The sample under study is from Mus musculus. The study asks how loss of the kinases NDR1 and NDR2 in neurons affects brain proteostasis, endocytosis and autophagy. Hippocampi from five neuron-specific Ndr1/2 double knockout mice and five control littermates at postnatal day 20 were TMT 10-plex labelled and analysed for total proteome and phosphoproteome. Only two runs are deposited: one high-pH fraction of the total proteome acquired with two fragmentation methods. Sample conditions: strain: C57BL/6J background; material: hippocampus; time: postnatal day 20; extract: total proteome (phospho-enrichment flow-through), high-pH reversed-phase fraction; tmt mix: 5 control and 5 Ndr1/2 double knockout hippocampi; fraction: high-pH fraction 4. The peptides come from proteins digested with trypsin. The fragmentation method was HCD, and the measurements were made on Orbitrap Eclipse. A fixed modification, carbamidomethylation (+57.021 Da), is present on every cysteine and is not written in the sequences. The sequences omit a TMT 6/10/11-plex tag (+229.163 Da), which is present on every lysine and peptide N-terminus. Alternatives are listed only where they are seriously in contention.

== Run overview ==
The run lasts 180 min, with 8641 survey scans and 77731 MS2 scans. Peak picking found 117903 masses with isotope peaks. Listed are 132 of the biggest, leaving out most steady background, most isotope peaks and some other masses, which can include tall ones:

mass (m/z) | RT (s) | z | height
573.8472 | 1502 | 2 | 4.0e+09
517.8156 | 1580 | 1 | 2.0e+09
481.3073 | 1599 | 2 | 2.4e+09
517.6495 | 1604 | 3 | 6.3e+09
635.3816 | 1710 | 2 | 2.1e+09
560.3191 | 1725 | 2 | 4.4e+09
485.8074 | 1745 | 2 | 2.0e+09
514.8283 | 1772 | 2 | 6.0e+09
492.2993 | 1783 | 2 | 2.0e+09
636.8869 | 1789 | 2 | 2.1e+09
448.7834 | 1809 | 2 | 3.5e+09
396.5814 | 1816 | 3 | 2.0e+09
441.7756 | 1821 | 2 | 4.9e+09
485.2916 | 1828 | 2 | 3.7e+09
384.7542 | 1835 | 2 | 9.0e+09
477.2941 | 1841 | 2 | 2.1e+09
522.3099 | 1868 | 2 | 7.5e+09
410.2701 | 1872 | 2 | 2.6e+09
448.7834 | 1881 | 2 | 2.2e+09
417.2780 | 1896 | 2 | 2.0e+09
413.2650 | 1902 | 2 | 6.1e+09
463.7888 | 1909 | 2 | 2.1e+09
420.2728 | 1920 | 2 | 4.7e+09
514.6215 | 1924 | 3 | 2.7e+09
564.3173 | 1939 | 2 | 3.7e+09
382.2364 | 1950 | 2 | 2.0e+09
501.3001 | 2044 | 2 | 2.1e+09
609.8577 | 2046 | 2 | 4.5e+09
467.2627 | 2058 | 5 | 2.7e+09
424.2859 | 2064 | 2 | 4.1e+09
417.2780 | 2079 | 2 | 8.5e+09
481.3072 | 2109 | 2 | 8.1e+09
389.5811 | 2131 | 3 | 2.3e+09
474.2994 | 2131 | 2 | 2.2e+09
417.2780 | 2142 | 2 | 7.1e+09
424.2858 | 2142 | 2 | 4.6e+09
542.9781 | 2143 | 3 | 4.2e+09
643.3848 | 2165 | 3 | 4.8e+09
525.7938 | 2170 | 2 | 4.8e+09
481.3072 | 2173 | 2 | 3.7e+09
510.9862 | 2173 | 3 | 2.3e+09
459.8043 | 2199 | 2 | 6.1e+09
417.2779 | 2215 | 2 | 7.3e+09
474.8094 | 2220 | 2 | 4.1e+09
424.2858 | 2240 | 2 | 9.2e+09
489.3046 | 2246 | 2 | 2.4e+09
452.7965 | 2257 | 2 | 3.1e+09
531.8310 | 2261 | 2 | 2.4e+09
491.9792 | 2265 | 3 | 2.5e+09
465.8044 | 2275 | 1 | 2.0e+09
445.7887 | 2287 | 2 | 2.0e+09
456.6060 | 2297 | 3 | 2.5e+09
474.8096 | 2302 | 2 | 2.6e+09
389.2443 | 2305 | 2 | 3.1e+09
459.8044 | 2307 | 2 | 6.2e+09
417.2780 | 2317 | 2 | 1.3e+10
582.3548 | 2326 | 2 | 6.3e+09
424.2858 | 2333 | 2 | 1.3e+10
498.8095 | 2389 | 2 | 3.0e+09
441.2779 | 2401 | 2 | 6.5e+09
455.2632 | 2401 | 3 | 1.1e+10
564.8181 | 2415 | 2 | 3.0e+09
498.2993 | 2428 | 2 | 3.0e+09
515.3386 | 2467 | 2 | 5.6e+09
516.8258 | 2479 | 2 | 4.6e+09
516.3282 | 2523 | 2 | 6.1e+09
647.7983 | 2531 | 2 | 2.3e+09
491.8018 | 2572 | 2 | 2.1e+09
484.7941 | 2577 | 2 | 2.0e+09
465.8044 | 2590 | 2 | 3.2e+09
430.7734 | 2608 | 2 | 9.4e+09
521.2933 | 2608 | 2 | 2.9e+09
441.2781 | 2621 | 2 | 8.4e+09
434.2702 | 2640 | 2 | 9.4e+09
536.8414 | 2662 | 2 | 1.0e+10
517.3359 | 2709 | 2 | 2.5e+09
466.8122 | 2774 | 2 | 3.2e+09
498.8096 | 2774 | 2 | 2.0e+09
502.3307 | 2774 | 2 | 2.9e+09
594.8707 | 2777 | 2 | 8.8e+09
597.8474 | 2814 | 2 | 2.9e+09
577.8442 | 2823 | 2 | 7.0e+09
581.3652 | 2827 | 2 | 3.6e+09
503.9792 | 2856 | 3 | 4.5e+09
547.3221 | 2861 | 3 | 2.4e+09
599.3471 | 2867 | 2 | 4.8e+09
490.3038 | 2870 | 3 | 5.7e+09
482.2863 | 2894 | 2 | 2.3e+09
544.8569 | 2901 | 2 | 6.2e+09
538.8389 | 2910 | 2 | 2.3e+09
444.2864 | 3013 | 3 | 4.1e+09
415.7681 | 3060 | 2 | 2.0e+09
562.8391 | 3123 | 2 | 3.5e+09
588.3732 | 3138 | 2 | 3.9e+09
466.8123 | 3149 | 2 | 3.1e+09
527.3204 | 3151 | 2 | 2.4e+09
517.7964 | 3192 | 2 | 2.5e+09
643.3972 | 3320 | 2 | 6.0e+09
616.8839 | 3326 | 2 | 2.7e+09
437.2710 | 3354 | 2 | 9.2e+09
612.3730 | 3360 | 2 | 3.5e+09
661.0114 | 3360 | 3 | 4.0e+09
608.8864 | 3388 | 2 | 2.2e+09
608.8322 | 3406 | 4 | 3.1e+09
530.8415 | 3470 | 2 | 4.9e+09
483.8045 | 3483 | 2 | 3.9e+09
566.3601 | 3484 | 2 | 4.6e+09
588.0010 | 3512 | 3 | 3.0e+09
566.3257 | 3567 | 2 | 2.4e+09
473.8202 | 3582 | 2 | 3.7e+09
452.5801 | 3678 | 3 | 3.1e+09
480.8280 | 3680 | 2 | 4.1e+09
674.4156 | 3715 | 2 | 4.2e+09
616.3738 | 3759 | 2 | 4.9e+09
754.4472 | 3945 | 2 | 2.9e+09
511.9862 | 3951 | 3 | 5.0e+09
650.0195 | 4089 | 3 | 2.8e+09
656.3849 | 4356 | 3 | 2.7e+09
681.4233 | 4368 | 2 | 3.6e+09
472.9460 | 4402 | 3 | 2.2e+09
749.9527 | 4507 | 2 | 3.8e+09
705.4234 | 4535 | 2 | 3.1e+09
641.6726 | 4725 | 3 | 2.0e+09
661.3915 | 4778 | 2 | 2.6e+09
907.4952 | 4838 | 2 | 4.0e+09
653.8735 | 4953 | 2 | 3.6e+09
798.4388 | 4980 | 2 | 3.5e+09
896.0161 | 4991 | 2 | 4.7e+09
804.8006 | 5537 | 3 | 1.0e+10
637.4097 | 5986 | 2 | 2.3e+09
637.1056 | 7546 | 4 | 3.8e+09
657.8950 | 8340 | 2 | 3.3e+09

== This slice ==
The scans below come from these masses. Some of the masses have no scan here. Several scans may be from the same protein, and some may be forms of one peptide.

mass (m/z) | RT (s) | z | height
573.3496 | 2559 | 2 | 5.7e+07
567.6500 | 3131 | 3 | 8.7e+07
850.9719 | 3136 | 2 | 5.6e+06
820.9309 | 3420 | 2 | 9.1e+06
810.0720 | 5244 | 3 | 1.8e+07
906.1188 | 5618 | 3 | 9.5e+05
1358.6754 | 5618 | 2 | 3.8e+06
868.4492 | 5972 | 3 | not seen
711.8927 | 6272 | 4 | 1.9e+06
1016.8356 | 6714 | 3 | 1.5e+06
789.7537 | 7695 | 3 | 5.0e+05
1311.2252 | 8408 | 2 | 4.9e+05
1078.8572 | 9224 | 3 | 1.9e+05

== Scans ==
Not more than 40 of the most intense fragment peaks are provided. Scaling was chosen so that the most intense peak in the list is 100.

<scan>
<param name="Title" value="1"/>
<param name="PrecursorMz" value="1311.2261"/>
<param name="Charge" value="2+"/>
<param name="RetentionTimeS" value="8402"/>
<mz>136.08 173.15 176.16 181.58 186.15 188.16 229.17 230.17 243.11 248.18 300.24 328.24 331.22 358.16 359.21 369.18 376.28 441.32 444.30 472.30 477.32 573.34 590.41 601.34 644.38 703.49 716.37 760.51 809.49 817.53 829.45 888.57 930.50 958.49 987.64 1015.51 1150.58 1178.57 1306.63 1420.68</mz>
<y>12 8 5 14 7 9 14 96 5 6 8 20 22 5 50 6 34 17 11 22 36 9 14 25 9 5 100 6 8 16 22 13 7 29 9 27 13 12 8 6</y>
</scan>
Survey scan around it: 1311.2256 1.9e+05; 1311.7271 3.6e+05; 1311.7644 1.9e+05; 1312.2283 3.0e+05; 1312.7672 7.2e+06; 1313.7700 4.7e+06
Possible sequences:
1. ELEDLEGYQNTIVAGGLITK: 99%
Source protein: Pre-mRNA-processing factor 40 homolog A (Prpf40a, Q9R1C7)
Annotated peaks: 136.08 -> Imm-Y | 230.17 -> tag ion | 243.11 -> internal QN | 331.22 -> a1 | 358.16 -> internal LED | 359.21 -> b1 | 376.28 -> y1 | 444.30 -> a2 | 472.30 -> b2 | 477.32 -> y2 | 573.34 -> a3 | 590.41 -> y3 | 601.34 -> b3 | 703.49 -> y4 | 716.37 -> b4 | 760.51 -> y5 | 817.53 -> y6 | 829.45 -> b5 | 888.57 -> y7 | 930.50 -> a6 | 958.49 -> b6 | 987.64 -> y8 | 1015.51 -> b7 | 1150.58 -> a8 | 1178.57 -> b8 | 1306.63 -> b9 | 1420.68 -> b10

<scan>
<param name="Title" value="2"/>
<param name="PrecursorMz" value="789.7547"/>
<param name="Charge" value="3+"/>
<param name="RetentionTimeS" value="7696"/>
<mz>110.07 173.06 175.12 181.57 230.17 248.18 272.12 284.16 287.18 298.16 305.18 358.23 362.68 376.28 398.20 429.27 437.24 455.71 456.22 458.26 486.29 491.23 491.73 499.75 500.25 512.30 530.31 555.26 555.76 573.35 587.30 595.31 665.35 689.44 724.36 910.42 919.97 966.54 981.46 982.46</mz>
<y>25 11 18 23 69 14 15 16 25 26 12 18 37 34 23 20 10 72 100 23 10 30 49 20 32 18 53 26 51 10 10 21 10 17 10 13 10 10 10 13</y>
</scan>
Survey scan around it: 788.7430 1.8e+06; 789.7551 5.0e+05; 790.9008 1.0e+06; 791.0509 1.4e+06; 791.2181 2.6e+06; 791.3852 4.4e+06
Possible sequences:
1. QATPPIELDAVWEDIRER: 90%
Source protein: Pre-mRNA-processing factor 40 homolog A (Prpf40a, Q9R1C7)
Annotated peaks: 175.12 -> y1 | 230.17 -> tag ion | 287.18 -> y4²⁺ | 358.23 -> b1 | 429.27 -> b2 | 512.30 -> b3-H2O | 530.31 -> b3 | 573.35 -> y4 | 587.30 -> y9²⁺ | 966.54 -> b7

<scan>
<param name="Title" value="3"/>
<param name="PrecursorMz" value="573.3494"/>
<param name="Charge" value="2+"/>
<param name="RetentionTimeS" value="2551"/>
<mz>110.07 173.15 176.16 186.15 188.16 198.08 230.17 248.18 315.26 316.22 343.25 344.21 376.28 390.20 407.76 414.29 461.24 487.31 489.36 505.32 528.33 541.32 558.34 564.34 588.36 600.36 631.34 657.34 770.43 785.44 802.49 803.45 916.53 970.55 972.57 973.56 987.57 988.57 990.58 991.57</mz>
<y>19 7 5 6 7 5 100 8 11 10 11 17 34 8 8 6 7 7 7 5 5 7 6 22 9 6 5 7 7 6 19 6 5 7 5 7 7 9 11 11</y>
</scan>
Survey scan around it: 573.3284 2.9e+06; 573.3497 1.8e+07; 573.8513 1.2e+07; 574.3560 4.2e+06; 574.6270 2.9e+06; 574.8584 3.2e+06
Possible sequences:
1. ISGAPDK: 90%
Source protein: Myelin-associated glycoprotein (Mag, P20917)
Annotated peaks: 230.17 -> tag ion | 315.26 -> a1 | 343.25 -> b1 | 376.28 -> y1 | 487.31 -> b3 | 558.34 -> b4 | 564.34 -> p-H2O²⁺ | 588.36 -> y3 | 770.43 -> b6 | 785.44 -> y6-H2O | 803.45 -> y6

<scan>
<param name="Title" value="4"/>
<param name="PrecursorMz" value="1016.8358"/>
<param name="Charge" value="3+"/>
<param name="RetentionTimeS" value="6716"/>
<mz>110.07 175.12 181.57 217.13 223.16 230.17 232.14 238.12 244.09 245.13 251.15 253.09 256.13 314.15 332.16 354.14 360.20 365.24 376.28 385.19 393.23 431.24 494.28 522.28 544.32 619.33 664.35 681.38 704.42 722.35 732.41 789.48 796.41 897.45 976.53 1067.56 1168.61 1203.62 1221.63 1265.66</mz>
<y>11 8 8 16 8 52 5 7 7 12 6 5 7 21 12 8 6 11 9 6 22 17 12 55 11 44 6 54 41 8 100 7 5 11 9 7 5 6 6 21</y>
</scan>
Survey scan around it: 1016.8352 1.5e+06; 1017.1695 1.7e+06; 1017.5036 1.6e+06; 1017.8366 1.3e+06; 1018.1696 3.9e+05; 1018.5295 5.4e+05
Possible sequences:
1. YEPIPFSASMNESTPTGITDHIAQGR: 99%
Source protein: a variant or close relative of OCIA domain-containing protein 1 (Ociad1, Q9CRD0)
Annotated peaks: 110.07 -> Imm-H | 175.12 -> y1 | 217.13 -> internal PF-CO | 223.16 -> internal HI-CO | 230.17 -> tag ion | 232.14 -> y2 | 238.12 -> internal PTG-H2O | 244.09 -> internal NE | 245.13 -> internal PF | 251.15 -> internal HI | 253.09 -> internal DH | 256.13 -> internal PTG | 314.15 -> internal PFS-H2O | 332.16 -> internal PFS | 354.14 -> internal TDH | 360.20 -> y3 | 365.24 -> a1 | 393.23 -> b1 | 431.24 -> y4 | 494.28 -> a2 | 522.28 -> b2 | 544.32 -> y5 | 619.33 -> b3 | 664.35 -> y6-NH3 | 681.38 -> y6 | 704.42 -> a4 | 732.41 -> b4 | 796.41 -> y7 | 897.45 -> y8 | 976.53 -> b6 | 1067.56 -> y10 | 1168.61 -> y11 | 1203.62 -> b9-H2O | 1221.63 -> b9 | 1265.66 -> y12

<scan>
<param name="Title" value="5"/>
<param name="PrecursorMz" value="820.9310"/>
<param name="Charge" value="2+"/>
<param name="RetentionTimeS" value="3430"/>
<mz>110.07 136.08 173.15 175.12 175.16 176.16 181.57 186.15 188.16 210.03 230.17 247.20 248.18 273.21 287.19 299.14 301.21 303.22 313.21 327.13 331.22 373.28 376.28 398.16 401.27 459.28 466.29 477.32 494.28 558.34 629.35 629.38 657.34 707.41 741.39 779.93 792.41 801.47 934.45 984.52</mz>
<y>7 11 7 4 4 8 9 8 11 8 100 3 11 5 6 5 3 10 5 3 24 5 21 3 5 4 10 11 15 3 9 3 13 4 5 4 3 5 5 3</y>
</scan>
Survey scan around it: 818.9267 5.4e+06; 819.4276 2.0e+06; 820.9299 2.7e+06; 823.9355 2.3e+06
Possible sequences:
1. TYYYNTETK: 99%
Source protein: Pre-mRNA-processing factor 40 homolog A (Prpf40a, Q9R1C7)
Annotated peaks: 136.08 -> Imm-Y | 230.17 -> tag ion | 303.22 -> a1 | 331.22 -> b1 | 376.28 -> y1 | 466.29 -> a2 | 477.32 -> y2 | 494.28 -> b2 | 629.35 -> a3 | 657.34 -> b3 | 707.41 -> y4 | 934.45 -> b5 | 984.52 -> y6

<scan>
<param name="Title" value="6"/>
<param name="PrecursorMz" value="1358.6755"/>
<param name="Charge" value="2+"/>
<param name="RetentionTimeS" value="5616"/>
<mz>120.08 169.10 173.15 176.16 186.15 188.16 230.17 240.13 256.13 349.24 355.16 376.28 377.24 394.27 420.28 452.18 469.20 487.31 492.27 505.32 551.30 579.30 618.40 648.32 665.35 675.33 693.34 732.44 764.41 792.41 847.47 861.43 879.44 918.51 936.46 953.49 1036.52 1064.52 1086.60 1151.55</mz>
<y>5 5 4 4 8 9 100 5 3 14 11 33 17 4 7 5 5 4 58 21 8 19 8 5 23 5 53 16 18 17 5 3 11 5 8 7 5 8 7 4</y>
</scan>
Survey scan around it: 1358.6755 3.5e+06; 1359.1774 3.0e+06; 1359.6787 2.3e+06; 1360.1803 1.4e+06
Possible sequences:
1. FDSNVSGQSSFGTSPAADNIEK: 99%
Source protein: OCIA domain-containing protein 1 (Ociad1, Q9CRD0)
Annotated peaks: 120.08 -> Imm-F | 169.10 -> internal PA | 230.17 -> tag ion | 240.13 -> internal PAA | 256.13 -> internal SPA | 349.24 -> a1 | 355.16 -> internal PAAD | 376.28 -> y1 | 377.24 -> b1 | 469.20 -> internal PAADN | 487.31 -> y2-H2O | 492.27 -> b2 | 505.32 -> y2 | 551.30 -> a3 | 579.30 -> b3 | 618.40 -> y3 | 665.35 -> a4 | 675.33 -> b4-H2O | 693.34 -> b4 | 732.44 -> y4 | 764.41 -> a5 | 792.41 -> b5 | 847.47 -> y5 | 861.43 -> b6-H2O | 879.44 -> b6 | 918.51 -> y6 | 936.46 -> b7 | 1036.52 -> a8 | 1064.52 -> b8 | 1086.60 -> y8 | 1151.55 -> b9

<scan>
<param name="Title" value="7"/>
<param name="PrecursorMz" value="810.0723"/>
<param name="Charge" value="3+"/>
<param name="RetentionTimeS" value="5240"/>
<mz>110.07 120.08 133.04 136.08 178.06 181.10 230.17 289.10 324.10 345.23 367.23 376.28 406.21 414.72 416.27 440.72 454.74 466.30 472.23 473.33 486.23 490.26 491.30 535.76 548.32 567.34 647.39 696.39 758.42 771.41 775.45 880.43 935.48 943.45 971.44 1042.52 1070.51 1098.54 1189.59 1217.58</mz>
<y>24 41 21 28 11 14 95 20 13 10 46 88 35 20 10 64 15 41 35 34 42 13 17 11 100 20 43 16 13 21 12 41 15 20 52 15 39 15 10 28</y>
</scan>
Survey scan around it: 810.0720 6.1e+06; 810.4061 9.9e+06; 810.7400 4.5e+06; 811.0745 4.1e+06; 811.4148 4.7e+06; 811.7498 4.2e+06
Possible sequences:
1. HVTEDCVFIYCQVGDK: 99%
Source protein: Thioredoxin domain-containing protein 17 (Txndc17, Q9CQM5)
Annotated peaks: 110.07 -> Imm-H | 120.08 -> Imm-F | 133.04 -> Imm-C(cam) | 136.08 -> Imm-Y | 230.17 -> tag ion | 289.10 -> internal CQ | 324.10 -> internal YC | 367.23 -> b1 | 376.28 -> y1 | 406.21 -> b5²⁺ | 466.30 -> b2 | 486.23 -> b6²⁺ | 491.30 -> y2 | 535.76 -> b7²⁺ | 548.32 -> y3 | 567.34 -> b3 | 647.39 -> y4 | 696.39 -> b4 | 758.42 -> y5-NH3 | 775.45 -> y5 | 935.48 -> y6 | 943.45 -> a6 | 971.44 -> b6 | 1042.52 -> a7 | 1070.51 -> b7 | 1098.54 -> y7 | 1189.59 -> a8 | 1217.58 -> b8

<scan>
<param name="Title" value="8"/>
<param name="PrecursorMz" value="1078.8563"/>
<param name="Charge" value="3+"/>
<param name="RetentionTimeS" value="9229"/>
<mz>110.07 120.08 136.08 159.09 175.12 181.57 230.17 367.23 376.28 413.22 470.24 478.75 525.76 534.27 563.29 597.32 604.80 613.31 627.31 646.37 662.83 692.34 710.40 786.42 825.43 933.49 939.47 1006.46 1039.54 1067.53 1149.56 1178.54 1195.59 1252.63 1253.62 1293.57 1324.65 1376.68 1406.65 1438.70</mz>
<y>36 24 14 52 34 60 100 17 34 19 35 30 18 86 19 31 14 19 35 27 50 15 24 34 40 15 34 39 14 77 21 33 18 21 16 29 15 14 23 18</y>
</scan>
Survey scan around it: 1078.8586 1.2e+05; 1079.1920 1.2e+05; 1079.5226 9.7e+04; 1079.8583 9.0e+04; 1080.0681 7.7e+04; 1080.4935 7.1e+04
Possible sequences:
1. HTEIDNQWAILDVLDTAGQEEFSAM(ox)R: 90%
Source protein: Ras-related protein M-Ras (Mras, O08989)
Annotated peaks: 110.07 -> Imm-H | 120.08 -> Imm-F | 159.09 -> Imm-W | 175.12 -> y1 | 230.17 -> tag ion | 367.23 -> b1 | 413.22 -> b5²⁺ | 470.24 -> b6²⁺ | 525.76 -> b7-NH3²⁺ | 534.27 -> b7²⁺ | 563.29 -> y5-CH4SO | 597.32 -> b3 | 627.31 -> b8²⁺ | 662.83 -> b9²⁺ | 692.34 -> y6-CH4SO | 710.40 -> b4 | 825.43 -> b5 | 939.47 -> b6 | 1006.46 -> y9-CH4SO | 1039.54 -> a7 | 1067.53 -> b7 | 1178.54 -> y11-CH4SO | 1253.62 -> b8 | 1293.57 -> y12-CH4SO | 1324.65 -> b9 | 1406.65 -> y13-CH4SO

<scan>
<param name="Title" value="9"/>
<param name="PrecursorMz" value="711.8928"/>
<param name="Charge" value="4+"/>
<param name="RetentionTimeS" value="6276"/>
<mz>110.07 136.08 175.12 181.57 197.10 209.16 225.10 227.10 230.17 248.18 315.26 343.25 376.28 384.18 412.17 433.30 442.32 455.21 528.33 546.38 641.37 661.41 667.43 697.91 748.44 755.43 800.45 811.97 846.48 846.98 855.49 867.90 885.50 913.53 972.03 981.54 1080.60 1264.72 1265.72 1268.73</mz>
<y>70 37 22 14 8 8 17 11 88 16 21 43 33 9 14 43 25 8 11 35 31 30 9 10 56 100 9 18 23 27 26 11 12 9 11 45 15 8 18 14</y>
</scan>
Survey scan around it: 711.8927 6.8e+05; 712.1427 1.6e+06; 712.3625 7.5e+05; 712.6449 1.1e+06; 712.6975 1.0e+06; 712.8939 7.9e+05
Possible sequences:
1. LLGLRGESPELDLSYSHSDLGK: 99%
Source protein: Myelin-associated glycoprotein (Mag, P20917)
Annotated peaks: 110.07 -> Imm-H | 136.08 -> Imm-Y | 197.10 -> internal SH-CO | 225.10 -> internal SH | 227.10 -> internal PE | 230.17 -> tag ion | 315.26 -> a1 | 343.25 -> b1 | 376.28 -> y1 | 433.30 -> y2 | 455.21 -> internal PELD | 528.33 -> b8²⁺ | 546.38 -> y3 | 641.37 -> b10²⁺ | 661.41 -> y4 | 697.91 -> b11²⁺ | 748.44 -> y5 | 755.43 -> b12²⁺ | 811.97 -> b13²⁺ | 846.48 -> b14-H2O²⁺ | 846.98 -> b14-H2O²⁺+i | 855.49 -> b14²⁺ | 885.50 -> y6 | 972.03 -> b16-NH3²⁺ | 1264.72 -> b10-NH3

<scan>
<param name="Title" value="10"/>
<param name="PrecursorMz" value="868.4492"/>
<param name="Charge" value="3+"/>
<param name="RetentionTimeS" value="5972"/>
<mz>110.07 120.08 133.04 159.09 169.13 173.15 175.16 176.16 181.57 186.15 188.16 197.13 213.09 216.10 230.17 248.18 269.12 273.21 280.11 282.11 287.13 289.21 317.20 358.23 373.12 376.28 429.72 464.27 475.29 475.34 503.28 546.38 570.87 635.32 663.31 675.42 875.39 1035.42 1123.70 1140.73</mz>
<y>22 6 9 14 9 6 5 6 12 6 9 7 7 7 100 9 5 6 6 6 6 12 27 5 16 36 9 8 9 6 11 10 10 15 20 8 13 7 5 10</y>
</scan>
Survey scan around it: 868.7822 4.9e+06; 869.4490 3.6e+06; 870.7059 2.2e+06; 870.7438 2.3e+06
Possible sequences:
1. SWCPDCVEAEPVIREGLK: 99%
Source protein: Thioredoxin domain-containing protein 17 (Txndc17, Q9CQM5)
Annotated peaks: 133.04 -> Imm-C(cam) | 159.09 -> Imm-W | 169.13 -> internal PV-CO | 197.13 -> internal PV | 213.09 -> internal PD | 230.17 -> tag ion | 289.21 -> a1 | 317.20 -> b1 | 373.12 -> internal CPD | 376.28 -> y1 | 475.29 -> a2 | 503.28 -> b2 | 546.38 -> y3 | 570.87 -> y8²⁺ | 635.32 -> a3 | 663.31 -> b3 | 675.42 -> y4 | 875.39 -> b5 | 1035.42 -> b6 | 1123.70 -> y8-NH3 | 1140.73 -> y8

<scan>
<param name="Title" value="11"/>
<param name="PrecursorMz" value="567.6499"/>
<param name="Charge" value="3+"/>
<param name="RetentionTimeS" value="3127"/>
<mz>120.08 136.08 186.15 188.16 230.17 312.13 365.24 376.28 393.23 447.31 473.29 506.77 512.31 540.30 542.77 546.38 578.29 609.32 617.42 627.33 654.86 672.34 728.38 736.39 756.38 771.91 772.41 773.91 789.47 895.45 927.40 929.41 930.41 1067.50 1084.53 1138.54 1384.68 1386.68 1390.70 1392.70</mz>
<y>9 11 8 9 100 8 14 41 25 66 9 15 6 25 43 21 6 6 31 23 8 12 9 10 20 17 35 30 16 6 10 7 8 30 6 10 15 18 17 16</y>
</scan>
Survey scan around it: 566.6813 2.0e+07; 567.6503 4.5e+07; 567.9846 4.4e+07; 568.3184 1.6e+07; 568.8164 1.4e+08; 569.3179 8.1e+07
Possible sequences:
1. YFSERGDAVAK: 99%
Source protein: Proteasome activator complex subunit 1 (Psme1, P97371) (or a close relative)
Annotated peaks: 120.08 -> Imm-F | 136.08 -> Imm-Y | 230.17 -> tag ion | 365.24 -> a1 | 376.28 -> y1 | 393.23 -> b1 | 447.31 -> y2 | 473.29 -> y7²⁺ | 512.31 -> a2 | 540.30 -> b2 | 542.77 -> b7²⁺ | 546.38 -> y3 | 578.29 -> b8²⁺ | 609.32 -> b3-H2O | 617.42 -> y4 | 627.33 -> b3 | 654.86 -> y10²⁺ | 728.38 -> a4 | 756.38 -> b4 | 789.47 -> y6 | 895.45 -> b5-NH3 | 1067.50 -> b7-NH3 | 1084.53 -> b7 | 1138.54 -> b8-NH3

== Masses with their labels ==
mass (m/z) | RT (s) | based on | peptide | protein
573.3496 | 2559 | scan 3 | ISGAPDK | Mag
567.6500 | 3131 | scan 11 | YFSERGDAVAK | Psme1 (or a close relative)
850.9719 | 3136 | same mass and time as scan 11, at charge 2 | YFSERGDAVAK | Psme1 (or a close relative)
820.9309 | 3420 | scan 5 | TYYYNTETK | Prpf40a
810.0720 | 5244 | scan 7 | HVTEDCVFIYCQVGDK | Txndc17
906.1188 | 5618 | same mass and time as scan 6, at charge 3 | FDSNVSGQSSFGTSPAADNIEK | Ociad1
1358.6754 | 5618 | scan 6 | FDSNVSGQSSFGTSPAADNIEK | Ociad1
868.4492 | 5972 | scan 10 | SWCPDCVEAEPVIREGLK | Txndc17
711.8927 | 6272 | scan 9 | LLGLRGESPELDLSYSHSDLGK | Mag
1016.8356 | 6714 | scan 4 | YEPIPFSASMNESTPTGITDHIAQGR | a variant or close relative of Ociad1
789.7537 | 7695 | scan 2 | QATPPIELDAVWEDIRER | Prpf40a
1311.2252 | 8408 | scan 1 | ELEDLEGYQNTIVAGGLITK | Prpf40a
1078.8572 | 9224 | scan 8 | HTEIDNQWAILDVLDTAGQEEFSAM(ox)R | Mras

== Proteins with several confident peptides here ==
- Scans 1, 2 and 5: 3 peptides of Pre-mRNA-processing factor 40 homolog A (Prpf40a, Q9R1C7). These scans cover residues 156-164, 214-233 and 752-769 of its 953 residues.
- Scans 3 and 9: 2 peptides of Myelin-associated glycoprotein (Mag, P20917). These scans cover residues 564-570 and 584-605 of its 627 residues.
- Scans 4 and 6: 2 peptides of OCIA domain-containing protein 1 (Ociad1, Q9CRD0) or of its close relatives.
- Scans 7 and 10: 2 peptides of Thioredoxin domain-containing protein 17 (Txndc17, Q9CQM5). These scans cover residues 41-74 of its 123 residues.